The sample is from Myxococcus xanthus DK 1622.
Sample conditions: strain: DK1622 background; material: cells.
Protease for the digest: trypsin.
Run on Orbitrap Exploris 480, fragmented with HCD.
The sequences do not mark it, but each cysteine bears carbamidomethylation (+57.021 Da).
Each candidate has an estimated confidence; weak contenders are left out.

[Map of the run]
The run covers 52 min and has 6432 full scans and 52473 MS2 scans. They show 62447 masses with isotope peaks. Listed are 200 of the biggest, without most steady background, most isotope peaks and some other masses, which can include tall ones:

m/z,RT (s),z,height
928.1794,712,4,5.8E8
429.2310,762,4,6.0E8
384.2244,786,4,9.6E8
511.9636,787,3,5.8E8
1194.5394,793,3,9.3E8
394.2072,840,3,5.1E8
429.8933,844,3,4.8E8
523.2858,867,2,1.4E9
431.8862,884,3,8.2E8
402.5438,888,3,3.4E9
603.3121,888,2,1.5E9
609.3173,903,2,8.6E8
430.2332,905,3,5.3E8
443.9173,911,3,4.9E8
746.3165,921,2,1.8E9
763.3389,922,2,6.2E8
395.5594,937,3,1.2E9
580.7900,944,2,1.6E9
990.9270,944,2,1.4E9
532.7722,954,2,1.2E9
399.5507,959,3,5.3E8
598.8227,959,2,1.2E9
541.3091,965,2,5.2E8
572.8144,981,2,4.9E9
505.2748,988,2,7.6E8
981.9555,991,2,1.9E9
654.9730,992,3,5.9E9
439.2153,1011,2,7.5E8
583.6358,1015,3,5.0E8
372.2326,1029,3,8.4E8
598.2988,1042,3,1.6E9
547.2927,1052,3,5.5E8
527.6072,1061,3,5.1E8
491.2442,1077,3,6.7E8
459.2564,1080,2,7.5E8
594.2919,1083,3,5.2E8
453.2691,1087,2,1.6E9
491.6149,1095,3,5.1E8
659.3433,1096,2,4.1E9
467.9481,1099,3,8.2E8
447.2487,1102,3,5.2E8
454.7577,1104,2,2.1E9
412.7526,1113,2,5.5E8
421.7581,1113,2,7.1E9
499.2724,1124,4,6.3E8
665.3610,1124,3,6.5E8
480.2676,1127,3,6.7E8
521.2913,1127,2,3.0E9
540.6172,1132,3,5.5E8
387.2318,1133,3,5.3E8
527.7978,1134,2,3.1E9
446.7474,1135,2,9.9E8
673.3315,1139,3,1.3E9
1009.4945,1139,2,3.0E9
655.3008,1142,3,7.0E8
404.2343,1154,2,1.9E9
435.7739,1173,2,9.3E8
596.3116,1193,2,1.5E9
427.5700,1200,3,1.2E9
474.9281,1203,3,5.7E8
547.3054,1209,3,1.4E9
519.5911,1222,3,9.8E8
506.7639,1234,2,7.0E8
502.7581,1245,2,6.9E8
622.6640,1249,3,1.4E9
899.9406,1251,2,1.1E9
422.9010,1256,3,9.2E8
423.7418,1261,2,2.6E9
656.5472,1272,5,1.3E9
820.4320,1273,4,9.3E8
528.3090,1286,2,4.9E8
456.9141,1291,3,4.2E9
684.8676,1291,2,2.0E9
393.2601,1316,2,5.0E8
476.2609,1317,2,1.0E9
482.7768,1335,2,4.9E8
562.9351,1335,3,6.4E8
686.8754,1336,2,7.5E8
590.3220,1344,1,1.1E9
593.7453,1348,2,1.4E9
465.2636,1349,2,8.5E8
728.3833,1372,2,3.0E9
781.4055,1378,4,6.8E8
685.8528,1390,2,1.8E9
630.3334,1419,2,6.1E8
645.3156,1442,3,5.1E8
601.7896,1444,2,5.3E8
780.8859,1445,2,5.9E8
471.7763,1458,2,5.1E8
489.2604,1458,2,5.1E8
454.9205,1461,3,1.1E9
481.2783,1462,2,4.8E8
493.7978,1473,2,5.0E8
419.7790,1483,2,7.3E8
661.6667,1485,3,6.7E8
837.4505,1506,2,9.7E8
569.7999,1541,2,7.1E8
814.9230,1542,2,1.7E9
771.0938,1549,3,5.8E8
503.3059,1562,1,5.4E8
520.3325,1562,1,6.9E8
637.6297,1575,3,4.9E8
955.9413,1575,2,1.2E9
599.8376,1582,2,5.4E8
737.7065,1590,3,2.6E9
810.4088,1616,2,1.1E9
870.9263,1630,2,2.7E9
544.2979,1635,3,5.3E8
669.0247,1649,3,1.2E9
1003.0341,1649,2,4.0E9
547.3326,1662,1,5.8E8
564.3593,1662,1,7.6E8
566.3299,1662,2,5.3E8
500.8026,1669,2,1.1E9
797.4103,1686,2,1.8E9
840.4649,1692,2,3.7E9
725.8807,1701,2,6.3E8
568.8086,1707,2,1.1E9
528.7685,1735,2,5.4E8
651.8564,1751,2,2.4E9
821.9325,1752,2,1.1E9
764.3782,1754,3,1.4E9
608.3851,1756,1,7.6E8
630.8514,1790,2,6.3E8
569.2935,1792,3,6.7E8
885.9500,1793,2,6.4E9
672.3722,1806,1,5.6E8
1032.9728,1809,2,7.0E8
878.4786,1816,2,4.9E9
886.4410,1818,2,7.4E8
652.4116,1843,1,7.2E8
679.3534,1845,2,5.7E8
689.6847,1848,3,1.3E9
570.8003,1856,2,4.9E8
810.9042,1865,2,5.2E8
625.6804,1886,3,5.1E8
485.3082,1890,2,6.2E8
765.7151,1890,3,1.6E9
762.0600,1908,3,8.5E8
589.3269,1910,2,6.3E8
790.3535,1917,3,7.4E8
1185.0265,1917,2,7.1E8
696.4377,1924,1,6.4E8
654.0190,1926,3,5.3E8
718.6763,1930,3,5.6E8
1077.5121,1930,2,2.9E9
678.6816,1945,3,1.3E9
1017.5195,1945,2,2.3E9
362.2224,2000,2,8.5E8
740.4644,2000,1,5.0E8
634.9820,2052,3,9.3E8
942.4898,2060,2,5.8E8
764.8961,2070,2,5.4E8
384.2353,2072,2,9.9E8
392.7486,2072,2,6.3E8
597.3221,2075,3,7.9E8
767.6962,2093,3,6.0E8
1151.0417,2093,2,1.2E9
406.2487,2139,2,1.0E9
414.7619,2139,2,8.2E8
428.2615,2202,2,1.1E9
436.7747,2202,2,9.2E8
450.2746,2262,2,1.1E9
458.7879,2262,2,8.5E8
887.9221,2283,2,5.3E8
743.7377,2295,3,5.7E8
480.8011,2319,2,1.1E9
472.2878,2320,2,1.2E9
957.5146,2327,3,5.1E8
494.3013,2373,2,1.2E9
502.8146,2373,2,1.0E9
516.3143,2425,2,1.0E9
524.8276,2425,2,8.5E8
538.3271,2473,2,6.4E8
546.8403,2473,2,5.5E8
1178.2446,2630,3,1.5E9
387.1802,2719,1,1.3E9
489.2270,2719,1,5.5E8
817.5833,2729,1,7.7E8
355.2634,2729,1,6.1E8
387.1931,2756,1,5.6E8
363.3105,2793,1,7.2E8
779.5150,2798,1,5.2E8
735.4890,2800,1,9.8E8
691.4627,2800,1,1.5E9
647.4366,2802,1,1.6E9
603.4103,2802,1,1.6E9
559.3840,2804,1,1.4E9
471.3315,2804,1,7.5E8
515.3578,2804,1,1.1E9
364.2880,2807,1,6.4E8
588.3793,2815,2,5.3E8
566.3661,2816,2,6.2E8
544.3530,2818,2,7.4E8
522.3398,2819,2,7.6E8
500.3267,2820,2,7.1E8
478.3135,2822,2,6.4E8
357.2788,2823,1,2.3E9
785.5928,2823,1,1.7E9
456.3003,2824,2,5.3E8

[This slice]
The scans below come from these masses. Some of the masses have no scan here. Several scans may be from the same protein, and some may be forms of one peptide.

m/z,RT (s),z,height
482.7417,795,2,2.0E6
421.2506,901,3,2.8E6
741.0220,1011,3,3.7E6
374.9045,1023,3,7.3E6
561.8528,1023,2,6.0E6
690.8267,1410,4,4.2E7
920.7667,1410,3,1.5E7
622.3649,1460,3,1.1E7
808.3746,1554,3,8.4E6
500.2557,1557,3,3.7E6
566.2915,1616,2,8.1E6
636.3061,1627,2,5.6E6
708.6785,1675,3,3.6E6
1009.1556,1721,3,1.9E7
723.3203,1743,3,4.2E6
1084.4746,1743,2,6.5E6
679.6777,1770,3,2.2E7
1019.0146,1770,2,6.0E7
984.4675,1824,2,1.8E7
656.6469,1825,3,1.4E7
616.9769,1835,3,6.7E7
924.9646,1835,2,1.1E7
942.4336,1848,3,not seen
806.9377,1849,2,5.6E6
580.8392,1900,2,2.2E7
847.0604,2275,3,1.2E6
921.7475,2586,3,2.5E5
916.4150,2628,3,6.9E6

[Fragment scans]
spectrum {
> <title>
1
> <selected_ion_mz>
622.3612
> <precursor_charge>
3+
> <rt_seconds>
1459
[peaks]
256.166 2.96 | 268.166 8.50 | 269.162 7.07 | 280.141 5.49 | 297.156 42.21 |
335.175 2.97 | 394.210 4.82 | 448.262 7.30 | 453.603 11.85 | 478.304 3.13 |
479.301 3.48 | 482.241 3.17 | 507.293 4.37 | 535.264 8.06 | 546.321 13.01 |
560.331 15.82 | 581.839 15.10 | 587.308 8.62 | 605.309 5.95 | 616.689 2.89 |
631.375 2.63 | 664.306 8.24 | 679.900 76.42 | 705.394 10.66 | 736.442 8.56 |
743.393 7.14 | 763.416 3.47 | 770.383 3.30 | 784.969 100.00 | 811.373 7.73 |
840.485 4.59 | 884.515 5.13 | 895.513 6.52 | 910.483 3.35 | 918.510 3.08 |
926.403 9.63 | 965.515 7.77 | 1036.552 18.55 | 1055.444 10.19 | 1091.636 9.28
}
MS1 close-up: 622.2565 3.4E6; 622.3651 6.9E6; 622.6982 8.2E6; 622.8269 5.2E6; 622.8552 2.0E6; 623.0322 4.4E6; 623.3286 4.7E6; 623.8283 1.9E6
First choice: PAQPLPVAPVPVAAERPR
Conf.: very likely
Source protein: Stringent starvation protein B (MXAN_2058, Q1DAN6)
Peak labels:
ion	m/z
y8	895.513
y8^2+	448.262
y10	1091.636
y10^2+	546.321
y11^2+	581.839
y12^2+	631.375
y13^2+	679.900
y14^2+	736.442
y15^2+	784.969
y17^2+	884.515
b3	297.156
b4	394.210
b5	507.293
y16-NH3^2+	840.485
a3	269.162
a5	479.301
p-NH3^3+	616.689
PVA internal	268.166
PLPVA internal	478.304

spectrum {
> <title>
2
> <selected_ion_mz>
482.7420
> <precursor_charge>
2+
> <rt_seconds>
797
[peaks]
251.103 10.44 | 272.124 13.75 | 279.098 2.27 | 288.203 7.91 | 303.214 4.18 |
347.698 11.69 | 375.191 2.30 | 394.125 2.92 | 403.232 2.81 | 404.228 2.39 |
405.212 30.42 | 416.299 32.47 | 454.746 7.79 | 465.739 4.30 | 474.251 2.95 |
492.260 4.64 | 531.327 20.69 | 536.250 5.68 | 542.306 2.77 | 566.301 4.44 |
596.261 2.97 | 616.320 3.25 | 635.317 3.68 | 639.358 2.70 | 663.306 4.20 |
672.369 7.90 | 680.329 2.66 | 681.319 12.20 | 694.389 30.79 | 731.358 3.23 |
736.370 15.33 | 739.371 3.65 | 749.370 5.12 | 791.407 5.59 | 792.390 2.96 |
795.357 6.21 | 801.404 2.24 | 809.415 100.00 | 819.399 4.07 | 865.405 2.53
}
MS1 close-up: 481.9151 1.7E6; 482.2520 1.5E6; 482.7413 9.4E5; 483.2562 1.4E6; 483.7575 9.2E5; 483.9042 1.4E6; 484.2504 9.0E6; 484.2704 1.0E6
First choice: VETVDM[Oxidation]VR
Conf.: very likely
Source protein: Biotin synthase (bioB, Q1DCV9)
Peak labels:
ion	m/z
y4	536.250
y5	635.317
y6	736.370
y7	865.405
y6-CH4SO	672.369

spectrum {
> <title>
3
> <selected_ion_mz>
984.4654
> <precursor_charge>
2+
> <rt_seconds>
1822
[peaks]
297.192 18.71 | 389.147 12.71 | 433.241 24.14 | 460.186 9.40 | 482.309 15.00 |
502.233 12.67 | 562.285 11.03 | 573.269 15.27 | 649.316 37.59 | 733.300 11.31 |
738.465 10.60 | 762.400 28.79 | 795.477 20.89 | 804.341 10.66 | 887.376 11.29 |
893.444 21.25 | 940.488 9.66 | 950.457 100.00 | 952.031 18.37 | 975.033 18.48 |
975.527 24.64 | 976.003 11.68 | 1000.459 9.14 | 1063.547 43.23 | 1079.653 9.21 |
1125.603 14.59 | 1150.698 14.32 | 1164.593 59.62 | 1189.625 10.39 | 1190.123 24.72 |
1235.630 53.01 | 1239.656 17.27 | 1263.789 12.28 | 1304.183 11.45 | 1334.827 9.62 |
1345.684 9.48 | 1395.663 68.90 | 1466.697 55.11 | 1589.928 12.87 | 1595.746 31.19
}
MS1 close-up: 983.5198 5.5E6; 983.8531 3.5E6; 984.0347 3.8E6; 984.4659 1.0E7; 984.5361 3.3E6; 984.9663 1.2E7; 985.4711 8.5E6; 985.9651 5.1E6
First choice: ALGMEACATLGMLSESQAK
Conf.: near certain
Source protein: Biotin synthase (bioB, Q1DCV9)
Peak labels:
ion	m/z
y4	433.241
y5	562.285
y6	649.316
y7	762.400
y8	893.444
y9	950.457
y10	1063.547
y11	1164.593
y12	1235.630
y13	1395.663
y14	1466.697
y15	1595.746
b5	502.233
b6	573.269
b7	733.300
b8	804.341
b9-H2O	887.376
b10-H2O	1000.459
GMEA internal	389.147
Likely also present: EM[Oxidation]TPSAALAEIVGAKPLPR (2+, m/z 984.04): y4 482.309, y7 738.465, y10 1079.653, y11 1150.698

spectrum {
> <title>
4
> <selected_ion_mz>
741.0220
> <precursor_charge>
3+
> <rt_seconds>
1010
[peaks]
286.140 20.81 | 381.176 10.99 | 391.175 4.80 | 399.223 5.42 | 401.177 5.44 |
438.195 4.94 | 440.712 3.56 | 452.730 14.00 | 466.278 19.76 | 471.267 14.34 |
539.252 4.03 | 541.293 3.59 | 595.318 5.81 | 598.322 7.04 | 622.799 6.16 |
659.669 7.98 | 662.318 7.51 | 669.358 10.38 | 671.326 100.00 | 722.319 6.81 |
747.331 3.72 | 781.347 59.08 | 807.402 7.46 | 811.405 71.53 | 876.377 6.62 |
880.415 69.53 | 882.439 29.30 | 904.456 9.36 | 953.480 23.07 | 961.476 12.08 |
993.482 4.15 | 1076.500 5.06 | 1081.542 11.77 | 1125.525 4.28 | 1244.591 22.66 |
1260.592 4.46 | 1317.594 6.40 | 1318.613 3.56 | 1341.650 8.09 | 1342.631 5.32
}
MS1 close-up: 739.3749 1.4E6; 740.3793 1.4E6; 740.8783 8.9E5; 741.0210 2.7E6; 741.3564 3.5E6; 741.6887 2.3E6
First choice: RDEPPADVPPADGPPDEPPPR
Conf.: near certain
Source protein: Stringent starvation protein B (MXAN_2058, Q1DAN6)
Peak labels:
ion	m/z
y4	466.278
y5	595.318
y7	807.402
y8	904.456
y8^2+	452.730
y9	961.476
y10	1076.500
y12	1244.591
y12^2+	622.799
y13	1341.650
y13^2+	671.326
b3	401.177
b7	781.347
b7^2+	391.175
b8	880.415
b8^2+	440.712
b12	1260.592
b13	1317.594
y13-H2O^2+	662.318
ADV internal	286.140
PPAD internal	381.176
PPADG internal	438.195

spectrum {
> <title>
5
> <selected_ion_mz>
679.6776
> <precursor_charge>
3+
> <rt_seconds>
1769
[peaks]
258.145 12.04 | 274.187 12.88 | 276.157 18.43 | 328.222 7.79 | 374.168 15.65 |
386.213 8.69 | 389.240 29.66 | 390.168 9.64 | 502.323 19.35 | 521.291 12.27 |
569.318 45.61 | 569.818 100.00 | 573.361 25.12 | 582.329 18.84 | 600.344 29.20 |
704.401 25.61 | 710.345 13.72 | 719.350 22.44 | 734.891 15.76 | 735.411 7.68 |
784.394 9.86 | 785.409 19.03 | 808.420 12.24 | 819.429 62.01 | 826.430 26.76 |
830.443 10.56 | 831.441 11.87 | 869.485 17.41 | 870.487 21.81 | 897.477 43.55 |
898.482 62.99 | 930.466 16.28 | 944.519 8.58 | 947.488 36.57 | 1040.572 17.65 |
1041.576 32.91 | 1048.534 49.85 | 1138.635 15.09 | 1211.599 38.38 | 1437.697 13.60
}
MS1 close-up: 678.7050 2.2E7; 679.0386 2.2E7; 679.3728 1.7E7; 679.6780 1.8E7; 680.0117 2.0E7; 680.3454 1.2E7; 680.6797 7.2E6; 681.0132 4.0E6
First choice: LLTTGNPEYTQDMALLEK
Conf.: near certain
Source protein: Biotin synthase (bioB, Q1DCV9)
Peak labels:
ion	m/z
y2	276.157
y3	389.240
y4	502.323
y5	573.361
y6	704.401
y7	819.429
y8	947.488
y9	1048.534
y10	1211.599
y12	1437.697
y12^2+	719.350
b3	328.222
b8	826.430
y2-H2O	258.145
y8-NH3	930.466
y12-H2O^2+	710.345
b6-H2O	582.329
b8-H2O	808.420
TTGN internal	374.168
PEY internal	390.168
Likely also present: VEGRPSASLPPLDLDALQR (3+, m/z 678.71): b8 784.394, y7 830.443, b9 897.477, y9 1040.572

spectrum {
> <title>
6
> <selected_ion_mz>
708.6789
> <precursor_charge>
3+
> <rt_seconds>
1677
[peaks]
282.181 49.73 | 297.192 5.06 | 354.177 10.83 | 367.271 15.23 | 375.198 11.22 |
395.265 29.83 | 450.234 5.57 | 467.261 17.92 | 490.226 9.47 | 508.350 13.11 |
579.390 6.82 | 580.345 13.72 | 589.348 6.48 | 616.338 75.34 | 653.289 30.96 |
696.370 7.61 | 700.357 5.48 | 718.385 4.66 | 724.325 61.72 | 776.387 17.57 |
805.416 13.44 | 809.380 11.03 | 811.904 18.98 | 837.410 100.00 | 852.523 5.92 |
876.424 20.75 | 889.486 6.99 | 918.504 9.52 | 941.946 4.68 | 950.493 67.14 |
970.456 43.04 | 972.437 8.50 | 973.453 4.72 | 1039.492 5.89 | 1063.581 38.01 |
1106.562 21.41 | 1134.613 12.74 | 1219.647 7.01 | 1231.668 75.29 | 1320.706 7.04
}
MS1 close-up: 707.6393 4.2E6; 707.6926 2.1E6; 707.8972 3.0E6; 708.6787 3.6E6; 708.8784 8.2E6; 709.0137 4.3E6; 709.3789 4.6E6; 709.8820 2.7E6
Relative to scan 3, the neutral mass is about 156.10 Da heavier. Moved by the same mass: scan 3's y4 to 589.348 (y5 here), y5 to 718.385 (y6 here), y6 to 805.416 (y7 here), y7 to 918.504 (y8 here), y9 to 1106.562 (y10 here).
First choice: ALGMEACATLGMLSESQAKR
Conf.: near certain
Source protein: Biotin synthase (bioB, Q1DCV9)
Peak labels:
ion	m/z
y5	589.348
y6	718.385
y7	805.416
y8	918.504
y10	1106.562
y11	1219.647
y12	1320.706
y13^2+	696.370
y14^2+	776.387
y15^2+	811.904
y16^2+	876.424
y17^2+	941.946
y18^2+	970.456
Likely also present: GQPALILAYDAER (2+, m/z 708.88): b4 354.177, y3 375.198, b5 467.261, y4 490.226, b6 580.345, y5 653.289, y6 724.325, y7 837.410, y8 950.493, y9 1063.581, y10 1134.613, y11 1231.668

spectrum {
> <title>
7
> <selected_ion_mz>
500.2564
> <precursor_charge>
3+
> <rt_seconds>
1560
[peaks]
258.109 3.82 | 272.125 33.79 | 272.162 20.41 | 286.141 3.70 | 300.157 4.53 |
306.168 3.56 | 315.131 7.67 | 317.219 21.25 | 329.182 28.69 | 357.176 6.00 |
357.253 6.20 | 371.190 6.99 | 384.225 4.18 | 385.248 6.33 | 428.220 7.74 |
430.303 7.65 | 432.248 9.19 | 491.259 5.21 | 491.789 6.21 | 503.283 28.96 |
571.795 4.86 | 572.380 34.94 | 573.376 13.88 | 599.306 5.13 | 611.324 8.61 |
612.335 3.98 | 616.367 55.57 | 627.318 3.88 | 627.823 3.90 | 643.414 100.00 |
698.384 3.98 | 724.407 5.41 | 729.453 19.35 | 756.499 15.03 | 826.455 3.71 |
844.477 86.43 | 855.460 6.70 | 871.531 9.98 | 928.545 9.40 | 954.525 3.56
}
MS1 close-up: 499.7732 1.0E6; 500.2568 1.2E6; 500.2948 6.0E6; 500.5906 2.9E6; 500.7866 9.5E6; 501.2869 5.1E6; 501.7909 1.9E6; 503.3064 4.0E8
First choice: LDQGMVMIHLDAR
Conf.: likely
Source protein: Stringent starvation protein B (MXAN_2058, Q1DAN6), if the peptide is right
Peak labels:
ion	m/z
y5	611.324
y5^2+	306.168
y6	724.407
y7	855.460
y7^2+	428.220
y8	954.525
y10^2+	571.795
b3	357.176
y11-NH3^2+	627.318
a3	329.182
y11-NH3^2+ M+1	627.823

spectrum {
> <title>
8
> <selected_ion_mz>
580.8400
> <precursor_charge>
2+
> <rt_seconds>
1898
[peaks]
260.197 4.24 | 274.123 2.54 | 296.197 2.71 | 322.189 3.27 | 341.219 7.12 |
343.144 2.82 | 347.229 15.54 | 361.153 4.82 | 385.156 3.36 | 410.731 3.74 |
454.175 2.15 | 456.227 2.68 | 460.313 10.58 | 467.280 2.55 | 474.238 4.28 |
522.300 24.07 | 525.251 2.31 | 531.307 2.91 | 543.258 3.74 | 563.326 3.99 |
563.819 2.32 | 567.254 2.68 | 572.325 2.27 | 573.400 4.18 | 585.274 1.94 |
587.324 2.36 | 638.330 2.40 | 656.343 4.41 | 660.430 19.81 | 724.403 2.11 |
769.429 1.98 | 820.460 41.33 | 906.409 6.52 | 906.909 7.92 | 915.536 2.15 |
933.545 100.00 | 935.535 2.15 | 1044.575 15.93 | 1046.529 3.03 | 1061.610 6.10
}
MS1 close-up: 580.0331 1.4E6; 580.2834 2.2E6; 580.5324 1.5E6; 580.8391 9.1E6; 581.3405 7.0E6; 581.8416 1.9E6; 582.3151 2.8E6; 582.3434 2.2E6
First choice: VQLCSLLSIK
Conf.: near certain
Source protein: Biotin synthase (bioB, Q1DCV9)
Peak labels:
ion	m/z
y2	260.197
y3	347.229
y4	460.313
y5	573.400
y6	660.430
y7	820.460
y7^2+	410.731
y8	933.545
y8^2+	467.280
y9	1061.610
y9^2+	531.307
b3	341.219
y8-H2O	915.536
y9-NH3	1044.575
y9-H2O^2+	522.300
p-NH3^2+	572.325
LC internal	274.123
LCS-H2O internal	343.144
LCS internal	361.153
LCSL internal	474.238

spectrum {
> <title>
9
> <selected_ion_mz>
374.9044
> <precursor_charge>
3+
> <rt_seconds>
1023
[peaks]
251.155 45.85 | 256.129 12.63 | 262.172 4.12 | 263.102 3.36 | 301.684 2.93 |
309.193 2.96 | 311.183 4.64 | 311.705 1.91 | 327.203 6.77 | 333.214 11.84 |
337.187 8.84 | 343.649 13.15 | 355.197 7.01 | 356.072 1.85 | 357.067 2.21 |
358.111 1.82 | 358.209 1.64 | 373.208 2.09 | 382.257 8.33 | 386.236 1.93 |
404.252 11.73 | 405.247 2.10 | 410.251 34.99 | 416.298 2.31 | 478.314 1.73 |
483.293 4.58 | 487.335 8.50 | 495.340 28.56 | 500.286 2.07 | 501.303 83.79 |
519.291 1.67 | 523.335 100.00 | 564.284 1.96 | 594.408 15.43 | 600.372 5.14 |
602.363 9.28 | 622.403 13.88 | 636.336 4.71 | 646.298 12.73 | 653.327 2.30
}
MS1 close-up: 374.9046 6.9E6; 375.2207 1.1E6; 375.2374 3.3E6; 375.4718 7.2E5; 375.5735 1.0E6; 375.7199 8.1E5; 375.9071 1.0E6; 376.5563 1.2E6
First choice: RPGVLVPASVK
Conf.: near certain
Source protein: Stringent starvation protein B (MXAN_2058, Q1DAN6)
Peak labels:
ion	m/z
y3	333.214
y4	404.252
y5	501.303
y5^2+	251.155
y6	600.372
b3	311.183
b4	410.251
b5	523.335
b5^2+	262.172
b6	622.403
b6^2+	311.705
y4-H2O	386.236
y5-H2O	483.293
a4	382.257
a5	495.340
a6	594.408
PAS internal	256.129
VPAS internal	355.197

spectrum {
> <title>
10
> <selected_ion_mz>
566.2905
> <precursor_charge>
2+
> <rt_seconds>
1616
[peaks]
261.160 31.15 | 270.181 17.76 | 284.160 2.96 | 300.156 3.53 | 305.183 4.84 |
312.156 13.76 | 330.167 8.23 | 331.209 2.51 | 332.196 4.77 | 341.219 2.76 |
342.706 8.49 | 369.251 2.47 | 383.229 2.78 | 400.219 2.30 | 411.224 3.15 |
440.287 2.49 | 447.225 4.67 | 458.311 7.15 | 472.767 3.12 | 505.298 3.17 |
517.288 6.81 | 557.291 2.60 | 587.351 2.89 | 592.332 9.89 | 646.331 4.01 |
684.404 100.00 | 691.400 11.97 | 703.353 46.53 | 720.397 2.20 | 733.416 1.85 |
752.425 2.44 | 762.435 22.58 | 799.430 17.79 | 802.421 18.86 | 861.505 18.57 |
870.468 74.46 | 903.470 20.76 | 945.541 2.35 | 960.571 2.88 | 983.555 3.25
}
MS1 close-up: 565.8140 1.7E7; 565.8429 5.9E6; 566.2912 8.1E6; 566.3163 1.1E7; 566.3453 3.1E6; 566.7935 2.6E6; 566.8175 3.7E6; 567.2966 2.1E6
First choice: DLTVGEWGVR
Conf.: near certain
Source protein: Stringent starvation protein B (MXAN_2058, Q1DAN6)
Peak labels:
ion	m/z
y3	331.209
y4	517.288
y5	646.331
y6	703.353
y7	802.421
y8	903.470
b3	330.167
b3-H2O	312.156
b4-H2O	411.224
p-H2O^2+	557.291

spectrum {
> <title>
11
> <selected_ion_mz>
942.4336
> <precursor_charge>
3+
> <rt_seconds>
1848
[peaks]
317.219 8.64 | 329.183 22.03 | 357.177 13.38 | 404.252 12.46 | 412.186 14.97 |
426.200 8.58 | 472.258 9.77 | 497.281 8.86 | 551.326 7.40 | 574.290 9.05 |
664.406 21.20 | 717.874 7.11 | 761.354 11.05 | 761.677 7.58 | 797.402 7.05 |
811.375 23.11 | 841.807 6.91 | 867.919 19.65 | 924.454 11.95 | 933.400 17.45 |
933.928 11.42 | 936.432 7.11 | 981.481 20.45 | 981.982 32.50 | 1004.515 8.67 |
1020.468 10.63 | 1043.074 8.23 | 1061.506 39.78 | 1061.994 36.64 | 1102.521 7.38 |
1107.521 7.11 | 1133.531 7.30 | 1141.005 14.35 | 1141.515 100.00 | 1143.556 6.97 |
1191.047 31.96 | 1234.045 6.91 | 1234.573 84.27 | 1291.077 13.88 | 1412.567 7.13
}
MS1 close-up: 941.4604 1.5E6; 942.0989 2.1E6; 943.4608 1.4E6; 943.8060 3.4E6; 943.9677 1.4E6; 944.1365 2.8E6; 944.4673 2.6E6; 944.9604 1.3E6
First choice: DAGISVCCGGIIGMGESVDDRCNLLR at M+1
Conf.: very likely
Source protein: Biotin synthase (bioB, Q1DCV9)
Peak labels:
ion	m/z
y8	1061.506
y14^2+	811.375
y15^2+	867.919
y16^2+	924.454
y18^2+	981.481
y20^2+	1141.515
y21^2+	1191.047
y22^2+	1234.573
b4	357.177
y9-NH3	1143.556
b5-H2O	426.200
a4	329.183
p-NH3^3+	936.432
y18^2+ M+1	981.982

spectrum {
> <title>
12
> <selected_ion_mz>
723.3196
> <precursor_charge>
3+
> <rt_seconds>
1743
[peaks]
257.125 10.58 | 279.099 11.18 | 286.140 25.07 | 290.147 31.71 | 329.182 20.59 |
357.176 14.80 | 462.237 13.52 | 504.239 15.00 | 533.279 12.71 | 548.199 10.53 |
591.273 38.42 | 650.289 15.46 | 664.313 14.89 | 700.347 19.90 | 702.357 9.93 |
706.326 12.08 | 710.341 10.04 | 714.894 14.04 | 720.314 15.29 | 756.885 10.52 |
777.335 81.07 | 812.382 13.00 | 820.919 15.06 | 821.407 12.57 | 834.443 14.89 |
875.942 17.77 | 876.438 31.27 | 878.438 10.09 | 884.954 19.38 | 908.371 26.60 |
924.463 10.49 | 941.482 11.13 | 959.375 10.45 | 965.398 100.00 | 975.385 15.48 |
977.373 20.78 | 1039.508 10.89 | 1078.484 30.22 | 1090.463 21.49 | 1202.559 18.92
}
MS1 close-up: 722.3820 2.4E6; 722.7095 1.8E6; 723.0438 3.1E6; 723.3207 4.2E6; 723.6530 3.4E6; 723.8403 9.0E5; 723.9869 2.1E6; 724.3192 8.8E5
First choice: DAGISVCCGGIIGMGESVDDR
Conf.: near certain
Source protein: Biotin synthase (bioB, Q1DCV9)
Peak labels:
ion	m/z
y2	290.147
y4	504.239
y5	591.273
y6	720.314
y7	777.335
y8	908.371
y9	965.398
y10	1078.484
b4	357.176
b10	977.373
b11	1090.463
b10-H2O	959.375
a4	329.182

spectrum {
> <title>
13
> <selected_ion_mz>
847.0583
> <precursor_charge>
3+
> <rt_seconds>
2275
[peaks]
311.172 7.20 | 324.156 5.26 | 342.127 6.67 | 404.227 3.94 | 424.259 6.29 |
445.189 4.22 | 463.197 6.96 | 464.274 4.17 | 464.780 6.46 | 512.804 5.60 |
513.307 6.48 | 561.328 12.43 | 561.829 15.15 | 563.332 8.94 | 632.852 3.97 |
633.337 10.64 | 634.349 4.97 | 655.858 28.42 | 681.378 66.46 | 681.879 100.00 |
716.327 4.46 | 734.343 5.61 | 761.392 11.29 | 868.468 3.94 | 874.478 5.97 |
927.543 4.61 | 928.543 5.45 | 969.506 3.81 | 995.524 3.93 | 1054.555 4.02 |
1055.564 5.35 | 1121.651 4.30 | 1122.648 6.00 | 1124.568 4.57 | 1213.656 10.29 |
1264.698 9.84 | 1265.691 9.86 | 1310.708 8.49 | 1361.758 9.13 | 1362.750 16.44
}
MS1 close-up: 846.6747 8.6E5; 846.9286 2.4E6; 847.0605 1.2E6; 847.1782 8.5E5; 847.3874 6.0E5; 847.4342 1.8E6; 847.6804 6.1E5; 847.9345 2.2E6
First choice: EFWMYPEDMPPELLQQTAASR
Conf.: very likely
Source protein: Stringent starvation protein B (MXAN_2058, Q1DAN6)
Peak labels:
ion	m/z
y4	404.227
y6	633.337
y7	761.392
y8	874.478
y11	1213.656
y12	1310.708
y12^2+	655.858
b3	463.197
b3-H2O	445.189

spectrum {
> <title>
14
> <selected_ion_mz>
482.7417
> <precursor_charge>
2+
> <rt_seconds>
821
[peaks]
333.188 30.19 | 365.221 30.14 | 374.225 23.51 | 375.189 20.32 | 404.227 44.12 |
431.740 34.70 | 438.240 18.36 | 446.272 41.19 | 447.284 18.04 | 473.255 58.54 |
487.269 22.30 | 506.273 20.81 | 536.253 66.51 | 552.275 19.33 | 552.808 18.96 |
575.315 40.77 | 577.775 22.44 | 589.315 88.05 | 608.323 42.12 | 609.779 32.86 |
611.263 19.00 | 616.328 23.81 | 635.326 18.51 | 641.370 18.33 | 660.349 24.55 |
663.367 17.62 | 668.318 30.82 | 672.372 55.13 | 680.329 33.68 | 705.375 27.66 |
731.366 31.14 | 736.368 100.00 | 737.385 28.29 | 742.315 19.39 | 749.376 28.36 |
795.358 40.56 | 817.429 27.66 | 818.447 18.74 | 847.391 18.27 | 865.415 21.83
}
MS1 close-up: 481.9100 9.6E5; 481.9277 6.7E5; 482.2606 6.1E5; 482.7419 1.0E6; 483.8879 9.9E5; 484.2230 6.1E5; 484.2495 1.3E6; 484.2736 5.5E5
Same precursor as scan 2 and at about the same time. Shared peaks include scan 2's y4, y5, y6 and y7.
First choice: VETVDM[Oxidation]VR
Conf.: near certain
Source protein: Biotin synthase (bioB, Q1DCV9)
Peak labels:
ion	m/z
y4	536.253
y5	635.326
y6	736.368
y7	865.415
y6-CH4SO	672.372
y7-H2O	847.391

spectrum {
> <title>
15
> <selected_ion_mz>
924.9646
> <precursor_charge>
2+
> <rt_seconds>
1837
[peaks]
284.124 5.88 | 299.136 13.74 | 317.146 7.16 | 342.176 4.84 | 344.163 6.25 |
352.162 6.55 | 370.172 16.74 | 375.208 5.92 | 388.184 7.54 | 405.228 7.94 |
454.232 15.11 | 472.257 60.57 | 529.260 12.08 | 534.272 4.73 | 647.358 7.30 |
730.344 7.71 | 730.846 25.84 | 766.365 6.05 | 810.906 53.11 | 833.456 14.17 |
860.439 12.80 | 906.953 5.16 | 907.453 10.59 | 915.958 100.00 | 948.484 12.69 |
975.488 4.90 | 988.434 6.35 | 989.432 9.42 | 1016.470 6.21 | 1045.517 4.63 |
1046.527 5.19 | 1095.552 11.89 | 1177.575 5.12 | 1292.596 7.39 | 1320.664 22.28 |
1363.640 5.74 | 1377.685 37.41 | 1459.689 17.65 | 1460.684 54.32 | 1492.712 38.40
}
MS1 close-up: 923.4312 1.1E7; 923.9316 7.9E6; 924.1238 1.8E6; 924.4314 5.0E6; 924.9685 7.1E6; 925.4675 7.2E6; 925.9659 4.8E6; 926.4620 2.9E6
First choice: EVKDGPQFDSVLEMVR
Conf.: near certain
Source protein: Biotin synthase (bioB, Q1DCV9)
Peak labels:
ion	m/z
y3	405.228
y4	534.272
y5	647.358
y7	833.456
y8	948.484
y9	1095.552
y11	1320.664
y12	1377.685
y13	1492.712
y14^2+	810.906
y15^2+	860.439
b5	529.260
b9	1016.470
b4-H2O	454.232
p-H2O^2+	915.958
Likely also present: ASGTAPADMACDLLPPMK (2+, m/z 923.43): b4 317.146, y3 375.208, b5 388.184, y4 472.257

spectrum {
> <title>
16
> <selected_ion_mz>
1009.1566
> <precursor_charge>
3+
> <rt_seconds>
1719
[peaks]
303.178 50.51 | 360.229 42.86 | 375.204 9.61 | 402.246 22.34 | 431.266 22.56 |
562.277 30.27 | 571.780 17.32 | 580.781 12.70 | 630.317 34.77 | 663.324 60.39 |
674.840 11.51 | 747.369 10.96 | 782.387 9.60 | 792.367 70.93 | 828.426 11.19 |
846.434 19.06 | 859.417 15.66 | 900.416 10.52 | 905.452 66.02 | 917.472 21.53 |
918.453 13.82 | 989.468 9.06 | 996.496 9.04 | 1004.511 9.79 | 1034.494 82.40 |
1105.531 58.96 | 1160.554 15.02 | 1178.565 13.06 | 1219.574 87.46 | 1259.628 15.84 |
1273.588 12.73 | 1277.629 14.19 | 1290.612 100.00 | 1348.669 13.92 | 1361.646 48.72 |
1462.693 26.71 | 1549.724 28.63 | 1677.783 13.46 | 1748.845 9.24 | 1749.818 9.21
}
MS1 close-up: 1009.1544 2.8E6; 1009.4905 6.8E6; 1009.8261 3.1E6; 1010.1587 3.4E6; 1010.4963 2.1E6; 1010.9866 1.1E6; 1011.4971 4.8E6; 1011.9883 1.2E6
First choice: no peptide assigned

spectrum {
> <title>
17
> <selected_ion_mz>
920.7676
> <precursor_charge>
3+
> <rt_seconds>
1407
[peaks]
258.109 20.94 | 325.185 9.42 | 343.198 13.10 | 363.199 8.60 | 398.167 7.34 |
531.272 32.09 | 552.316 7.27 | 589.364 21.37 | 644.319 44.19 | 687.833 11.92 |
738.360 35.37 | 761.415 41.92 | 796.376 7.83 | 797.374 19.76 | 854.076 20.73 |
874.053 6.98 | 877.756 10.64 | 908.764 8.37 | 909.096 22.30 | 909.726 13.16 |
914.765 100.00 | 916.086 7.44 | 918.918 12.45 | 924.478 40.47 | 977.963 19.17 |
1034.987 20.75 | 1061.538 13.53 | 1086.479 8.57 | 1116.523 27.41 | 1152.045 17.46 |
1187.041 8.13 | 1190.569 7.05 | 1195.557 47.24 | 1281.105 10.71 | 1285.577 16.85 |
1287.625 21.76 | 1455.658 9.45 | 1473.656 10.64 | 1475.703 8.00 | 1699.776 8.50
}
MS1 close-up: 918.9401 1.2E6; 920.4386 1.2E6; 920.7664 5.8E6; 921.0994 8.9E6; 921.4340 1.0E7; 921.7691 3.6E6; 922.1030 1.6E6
First choice: EAGLSAYNHNLDTSPEHYGDIISTR
Conf.: near certain
Source protein: Biotin synthase (bioB, Q1DCV9)
Peak labels:
ion	m/z
y3	363.199
y5	589.364
y7	761.415
y8	924.478
y9	1061.538
y9^2+	531.272
y10	1190.569
y11	1287.625
y11^2+	644.319
y12^2+	687.833
y13	1475.703
y13^2+	738.360
y17^2+	977.963
y18^2+	1034.987
y19^2+	1116.523
y20^2+	1152.045
y21^2+	1195.557
y23^3+	854.076
y24^3+	877.756
b3	258.109
b12	1285.577
b14	1473.656
b16	1699.776
b17^2+	918.918
b20^2+	1086.479
y21-NH3^2+	1187.041
b14-H2O	1455.658
p-H2O^3+	914.765

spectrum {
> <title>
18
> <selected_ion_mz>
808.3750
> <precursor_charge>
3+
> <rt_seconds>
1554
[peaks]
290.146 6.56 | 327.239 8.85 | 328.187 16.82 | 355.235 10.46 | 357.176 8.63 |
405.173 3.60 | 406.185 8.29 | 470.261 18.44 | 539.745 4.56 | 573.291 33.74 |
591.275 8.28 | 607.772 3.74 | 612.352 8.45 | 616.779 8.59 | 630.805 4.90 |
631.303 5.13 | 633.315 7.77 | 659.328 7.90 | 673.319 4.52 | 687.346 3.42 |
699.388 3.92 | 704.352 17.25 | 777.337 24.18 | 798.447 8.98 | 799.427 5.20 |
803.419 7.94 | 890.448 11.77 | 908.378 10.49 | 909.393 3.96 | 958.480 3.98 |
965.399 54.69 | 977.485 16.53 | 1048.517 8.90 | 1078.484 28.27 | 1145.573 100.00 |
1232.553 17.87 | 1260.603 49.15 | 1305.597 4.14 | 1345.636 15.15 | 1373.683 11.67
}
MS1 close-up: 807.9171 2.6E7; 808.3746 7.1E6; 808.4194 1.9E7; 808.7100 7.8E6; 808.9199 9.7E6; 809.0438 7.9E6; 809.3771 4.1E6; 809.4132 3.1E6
Compared with scan 12, this peptide measures about 255.17 Da heavier. Shared peaks include scan 12's y2, y5, y7, y8, y9 and y10. Moved by the same mass: that scan's b4 to 612.352 (b6 here), b10 to 1232.553 (b12 here), b11 to 1345.636 (b13 here).
First choice: VRDAGISVCCGGIIGMGESVDDR
Conf.: near certain
Source protein: Biotin synthase (bioB, Q1DCV9)
Peak labels:
ion	m/z
y2	290.146
y3	405.173
y5	591.275
y7	777.337
y8	908.378
y9	965.399
y10	1078.484
y10^2+	539.745
b6	612.352
b8	798.447
b9	958.480
b12	1232.553
b12^2+	616.779
b13	1345.636
b13^2+	673.319
b12-H2O^2+	607.772
DAGI internal	357.176
Likely also present: AAVIDPASSVANLCAR (2+, m/z 807.92): b4 355.235, y3 406.185, b5 470.261, y5 633.315, y6 704.352, y7 803.419, y8 890.448, y9 977.485, y10 1048.517, y11 1145.573, y12 1260.603, y13 1373.683

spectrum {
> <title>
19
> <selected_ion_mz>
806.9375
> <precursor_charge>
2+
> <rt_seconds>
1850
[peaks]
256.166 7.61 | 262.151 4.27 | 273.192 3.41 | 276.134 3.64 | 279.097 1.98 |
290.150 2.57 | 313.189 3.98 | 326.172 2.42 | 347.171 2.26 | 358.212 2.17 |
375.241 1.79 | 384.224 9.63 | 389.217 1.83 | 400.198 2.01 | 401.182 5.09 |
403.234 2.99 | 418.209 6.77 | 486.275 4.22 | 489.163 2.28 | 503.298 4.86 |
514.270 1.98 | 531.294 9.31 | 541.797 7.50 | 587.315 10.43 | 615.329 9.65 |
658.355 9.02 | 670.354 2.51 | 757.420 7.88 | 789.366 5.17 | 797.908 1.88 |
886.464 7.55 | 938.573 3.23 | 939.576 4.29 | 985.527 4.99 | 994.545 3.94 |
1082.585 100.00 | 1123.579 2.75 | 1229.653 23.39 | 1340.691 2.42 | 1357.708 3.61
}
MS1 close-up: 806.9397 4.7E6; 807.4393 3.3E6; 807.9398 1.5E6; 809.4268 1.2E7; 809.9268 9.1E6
First choice: AAIQFPVEVAPVESR
Conf.: near certain
Source protein: Efflux transporter, RND family, MFP subunit (MXAN_3904, Q1D5I9)
Peak labels:
ion	m/z
y2	262.151
y5	587.315
y6	658.355
y7	757.420
y8	886.464
y9	985.527
y10	1082.585
y10^2+	541.797
y11	1229.653
y11^2+	615.329
y12	1357.708
b3	256.166
b4	384.224
b5	531.294
y12-NH3	1340.691
y12-H2O^2+	670.354
b5-NH3	514.270
a5	503.298
QF internal	276.134
AIQ internal	313.189
PVE internal	326.172
IQF internal	389.217
IQFP internal	486.275

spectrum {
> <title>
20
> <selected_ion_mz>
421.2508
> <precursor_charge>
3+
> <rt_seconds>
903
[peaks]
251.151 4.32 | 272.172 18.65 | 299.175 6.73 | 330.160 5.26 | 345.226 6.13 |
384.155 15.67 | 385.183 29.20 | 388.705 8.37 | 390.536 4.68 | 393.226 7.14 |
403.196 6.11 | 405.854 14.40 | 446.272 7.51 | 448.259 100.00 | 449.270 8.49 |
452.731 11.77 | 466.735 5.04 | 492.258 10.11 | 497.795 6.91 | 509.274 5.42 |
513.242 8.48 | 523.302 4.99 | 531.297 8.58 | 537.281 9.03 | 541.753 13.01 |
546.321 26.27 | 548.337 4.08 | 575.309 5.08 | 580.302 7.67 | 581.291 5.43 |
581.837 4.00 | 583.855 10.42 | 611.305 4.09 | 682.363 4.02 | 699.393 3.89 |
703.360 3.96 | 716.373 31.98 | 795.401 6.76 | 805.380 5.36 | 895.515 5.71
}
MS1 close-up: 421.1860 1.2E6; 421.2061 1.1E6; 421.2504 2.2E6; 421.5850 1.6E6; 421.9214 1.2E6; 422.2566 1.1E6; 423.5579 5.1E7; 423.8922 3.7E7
Relative to scan 1, the neutral mass is about 603.33 Da lighter. Recurring here: that scan's y8, y8^2+, y10^2+ and y11^2+.
First choice: VAPVPVAAERPR
Conf.: near certain
Source protein: Stringent starvation protein B (MXAN_2058, Q1DAN6)
Peak labels:
ion	m/z
y2	272.172
y6	699.393
y8	895.515
y8^2+	448.259
y9^2+	497.795
y10^2+	546.321
y11^2+	581.837
y6-NH3	682.363
b5-H2O	446.272

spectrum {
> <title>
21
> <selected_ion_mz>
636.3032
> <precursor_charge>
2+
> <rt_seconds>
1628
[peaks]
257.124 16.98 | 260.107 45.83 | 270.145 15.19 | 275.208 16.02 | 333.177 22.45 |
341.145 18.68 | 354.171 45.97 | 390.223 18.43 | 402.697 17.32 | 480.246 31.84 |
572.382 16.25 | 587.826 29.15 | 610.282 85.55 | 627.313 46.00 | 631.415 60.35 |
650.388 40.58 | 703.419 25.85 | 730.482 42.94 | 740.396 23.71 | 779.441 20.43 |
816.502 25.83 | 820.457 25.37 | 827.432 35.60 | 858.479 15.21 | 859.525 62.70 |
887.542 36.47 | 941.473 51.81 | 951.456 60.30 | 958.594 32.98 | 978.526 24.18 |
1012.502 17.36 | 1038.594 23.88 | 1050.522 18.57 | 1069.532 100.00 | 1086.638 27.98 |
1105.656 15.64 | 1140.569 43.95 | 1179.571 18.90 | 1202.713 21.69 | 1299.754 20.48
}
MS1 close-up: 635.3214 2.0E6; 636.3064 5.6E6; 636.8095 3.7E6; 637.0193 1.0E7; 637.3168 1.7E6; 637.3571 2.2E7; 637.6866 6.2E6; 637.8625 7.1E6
First choice: MAGANSLFFGEK
Conf.: very likely
Source protein: Biotin synthase (bioB, Q1DCV9)
Peak labels:
ion	m/z
y3	333.177
y4	480.246
y5	627.313
y6	740.396
y7	827.432
y8	941.473
y9	1012.502
y10	1069.532
y11	1140.569
b3	260.107
y5-NH3	610.282

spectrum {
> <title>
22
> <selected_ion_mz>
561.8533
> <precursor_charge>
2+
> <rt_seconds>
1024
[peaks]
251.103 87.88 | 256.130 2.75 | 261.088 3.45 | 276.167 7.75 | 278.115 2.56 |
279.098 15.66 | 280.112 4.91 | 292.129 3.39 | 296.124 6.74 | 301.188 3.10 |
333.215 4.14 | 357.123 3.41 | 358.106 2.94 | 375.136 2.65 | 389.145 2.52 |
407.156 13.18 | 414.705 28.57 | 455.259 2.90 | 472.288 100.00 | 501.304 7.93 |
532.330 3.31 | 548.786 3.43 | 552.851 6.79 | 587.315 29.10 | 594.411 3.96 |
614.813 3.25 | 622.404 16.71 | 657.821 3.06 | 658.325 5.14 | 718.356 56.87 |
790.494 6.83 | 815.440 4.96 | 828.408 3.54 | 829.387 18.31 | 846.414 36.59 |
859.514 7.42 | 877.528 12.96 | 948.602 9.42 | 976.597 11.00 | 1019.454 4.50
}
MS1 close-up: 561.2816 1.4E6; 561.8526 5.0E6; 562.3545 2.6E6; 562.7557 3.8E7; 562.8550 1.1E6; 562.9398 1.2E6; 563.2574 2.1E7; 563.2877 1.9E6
Same neutral mass as scan 9, in a different charge state and at about the same time. Recurring here: scan 9's b6, y3 and y5.
First choice: RPGVLVPASVK
Conf.: very likely
Source protein: Stringent starvation protein B (MXAN_2058, Q1DAN6)
Peak labels:
ion	m/z
y3	333.215
y5	501.304
b6	622.404
b8	790.494
b9	877.528
b10	976.597
b9-H2O	859.514
a6	594.411
a10	948.602
p-H2O^2+	552.851
Likely also present: DYQMDPVTR (2+, m/z 562.76): y2 276.167, b2 279.098, b3 407.156, y4 472.288, y5 587.315, y6 718.356, y7 846.414

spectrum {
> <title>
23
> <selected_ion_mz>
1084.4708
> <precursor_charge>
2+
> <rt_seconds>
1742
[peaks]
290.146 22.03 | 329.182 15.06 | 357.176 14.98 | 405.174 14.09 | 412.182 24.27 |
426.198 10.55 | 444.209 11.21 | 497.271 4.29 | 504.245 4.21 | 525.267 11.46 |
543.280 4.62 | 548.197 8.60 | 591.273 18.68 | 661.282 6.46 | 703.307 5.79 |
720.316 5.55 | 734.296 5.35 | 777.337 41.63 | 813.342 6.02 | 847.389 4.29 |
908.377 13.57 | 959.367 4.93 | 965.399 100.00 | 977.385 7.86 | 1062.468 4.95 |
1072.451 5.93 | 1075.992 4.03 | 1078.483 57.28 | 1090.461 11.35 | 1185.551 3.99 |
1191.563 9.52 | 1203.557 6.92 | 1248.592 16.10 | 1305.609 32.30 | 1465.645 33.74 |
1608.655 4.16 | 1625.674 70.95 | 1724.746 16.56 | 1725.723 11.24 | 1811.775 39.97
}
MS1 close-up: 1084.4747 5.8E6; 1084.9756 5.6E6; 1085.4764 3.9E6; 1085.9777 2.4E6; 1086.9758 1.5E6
The same neutral mass as scan 12, at another charge and at about the same time. Shared peaks include scan 12's y2, y4, y5, y6, y7, y8, y9 and y10.
First choice: DAGISVCCGGIIGMGESVDDR
Conf.: near certain
Source protein: Biotin synthase (bioB, Q1DCV9)
Peak labels:
ion	m/z
y2	290.146
y3	405.174
y4	504.245
y5	591.273
y6	720.316
y7	777.337
y8	908.377
y9	965.399
y10	1078.483
y11	1191.563
y12	1248.592
y13	1305.609
y14	1465.645
y15	1625.674
y15^2+	813.342
y16	1724.746
y17	1811.775
b4	357.176
b5	444.209
b6	543.280
b7	703.307
b10	977.385
b11	1090.461
b12	1203.557
y15-NH3	1608.655
b5-H2O	426.198
b6-H2O	525.267
b10-H2O	959.367
b11-H2O	1072.451
b12-H2O	1185.551
a4	329.182
a11	1062.468

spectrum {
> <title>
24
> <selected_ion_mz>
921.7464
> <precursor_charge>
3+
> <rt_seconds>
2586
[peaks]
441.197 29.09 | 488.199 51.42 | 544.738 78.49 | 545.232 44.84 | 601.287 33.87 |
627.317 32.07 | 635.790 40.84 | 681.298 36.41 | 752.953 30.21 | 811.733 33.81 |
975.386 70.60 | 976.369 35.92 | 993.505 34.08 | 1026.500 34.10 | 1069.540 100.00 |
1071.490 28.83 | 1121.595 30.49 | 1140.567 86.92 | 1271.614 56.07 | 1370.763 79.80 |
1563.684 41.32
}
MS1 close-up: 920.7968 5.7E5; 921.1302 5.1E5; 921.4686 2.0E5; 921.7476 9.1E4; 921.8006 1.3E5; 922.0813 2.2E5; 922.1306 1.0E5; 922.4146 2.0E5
Against scan 21, the neutral mass is about 1491.63 Da heavier. Recurring here: that scan's y5, y10 and y11.
First choice: QQM[Oxidation]NEEAQLLCMMAGANSLFFGEK
Conf.: toss-up
Source protein: Biotin synthase (bioB, Q1DCV9), if the peptide is right
Peak labels:
ion	m/z
y5	627.317
y10	1069.540
y11	1140.567
y12	1271.614
b8	975.386

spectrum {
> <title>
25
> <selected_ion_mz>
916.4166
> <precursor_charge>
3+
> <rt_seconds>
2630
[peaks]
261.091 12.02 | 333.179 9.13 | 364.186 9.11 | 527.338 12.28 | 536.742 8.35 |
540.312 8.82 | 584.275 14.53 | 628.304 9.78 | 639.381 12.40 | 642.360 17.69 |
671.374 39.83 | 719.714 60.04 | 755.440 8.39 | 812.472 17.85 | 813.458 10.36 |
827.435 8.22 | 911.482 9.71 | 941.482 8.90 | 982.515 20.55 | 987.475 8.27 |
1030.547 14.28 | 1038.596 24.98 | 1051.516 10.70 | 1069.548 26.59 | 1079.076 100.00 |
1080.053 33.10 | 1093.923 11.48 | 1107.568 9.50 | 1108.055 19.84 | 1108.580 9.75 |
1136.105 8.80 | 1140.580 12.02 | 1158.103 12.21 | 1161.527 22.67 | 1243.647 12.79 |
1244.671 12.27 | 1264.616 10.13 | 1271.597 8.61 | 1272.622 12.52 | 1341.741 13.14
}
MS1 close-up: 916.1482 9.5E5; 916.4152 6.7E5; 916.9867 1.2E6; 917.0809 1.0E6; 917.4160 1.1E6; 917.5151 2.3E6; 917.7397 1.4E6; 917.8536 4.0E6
Against scan 21, this peptide measures about 1475.64 Da heavier. The peaks in common include that scan's y3, y7, y8, y10 and y11.
First choice: QQMNEEAQLLCMMAGANSLFFGEK
Conf.: very likely
Source protein: Biotin synthase (bioB, Q1DCV9)
Peak labels:
ion	m/z
y3	333.179
y7	827.435
y8	941.482
y10	1069.548
y11	1140.580
y10-H2O	1051.516

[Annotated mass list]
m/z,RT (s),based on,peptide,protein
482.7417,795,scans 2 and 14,VETVDM[Oxidation]VR,bioB
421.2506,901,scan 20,VAPVPVAAERPR,Stringent starvation protein B (Q1DAN6)
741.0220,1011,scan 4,RDEPPADVPPADGPPDEPPPR,Stringent starvation protein B (Q1DAN6)
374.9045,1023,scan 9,RPGVLVPASVK,Stringent starvation protein B (Q1DAN6)
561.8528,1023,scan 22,RPGVLVPASVK,Stringent starvation protein B (Q1DAN6)
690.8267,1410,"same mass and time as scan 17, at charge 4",EAGLSAYNHNLDTSPEHYGDIISTR,bioB
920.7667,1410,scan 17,EAGLSAYNHNLDTSPEHYGDIISTR,bioB
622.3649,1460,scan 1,PAQPLPVAPVPVAAERPR,Stringent starvation protein B (Q1DAN6)
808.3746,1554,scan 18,VRDAGISVCCGGIIGMGESVDDR,bioB
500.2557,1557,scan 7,LDQGMVMIHLDAR (uncertain),"Stringent starvation protein B (Q1DAN6), if the peptide is right"
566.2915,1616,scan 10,DLTVGEWGVR,Stringent starvation protein B (Q1DAN6)
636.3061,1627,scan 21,MAGANSLFFGEK,bioB
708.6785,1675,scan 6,ALGMEACATLGMLSESQAKR,bioB
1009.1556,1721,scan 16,not assigned,-
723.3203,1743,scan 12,DAGISVCCGGIIGMGESVDDR,bioB
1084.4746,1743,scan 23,DAGISVCCGGIIGMGESVDDR,bioB
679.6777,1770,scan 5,LLTTGNPEYTQDMALLEK,bioB
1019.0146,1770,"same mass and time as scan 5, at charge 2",LLTTGNPEYTQDMALLEK,bioB
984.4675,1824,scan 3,ALGMEACATLGMLSESQAK,bioB
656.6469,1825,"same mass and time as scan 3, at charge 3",ALGMEACATLGMLSESQAK,bioB
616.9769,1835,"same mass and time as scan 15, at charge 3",EVKDGPQFDSVLEMVR,bioB
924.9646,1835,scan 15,EVKDGPQFDSVLEMVR,bioB
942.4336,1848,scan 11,DAGISVCCGGIIGMGESVDDRCNLLR at M+1,bioB
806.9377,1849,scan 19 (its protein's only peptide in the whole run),AAIQFPVEVAPVESR,"Efflux transporter, RND family, MFP subunit (Q1D5I9) (rests on one peptide)"
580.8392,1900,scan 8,VQLCSLLSIK,bioB
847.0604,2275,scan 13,EFWMYPEDMPPELLQQTAASR,Stringent starvation protein B (Q1DAN6)
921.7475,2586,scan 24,QQM[Oxidation]NEEAQLLCMMAGANSLFFGEK (uncertain),"bioB, if the peptide is right"
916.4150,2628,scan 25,QQMNEEAQLLCMMAGANSLFFGEK,bioB

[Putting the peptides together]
- Scans 1, 4, 9, 10, 13, 20 and 22: 6 peptides of Stringent starvation protein B (MXAN_2058, Q1DAN6). These scans cover residues 30-40, 57-66, 95-133 and 144-164 of its 172 residues. Scan 7 may belong here too.
- Scans 2, 3, 5, 6, 8, 11, 12, 14, 15, 17, 18, 21, 23 and 25: 12 peptides of Biotin synthase (bioB, Q1DCV9). These scans cover residues 66-75, 130-145, 149-168, 171-195, 207-234, 265-272 and 293-334 of its 346 residues. Scan 24 may belong here too.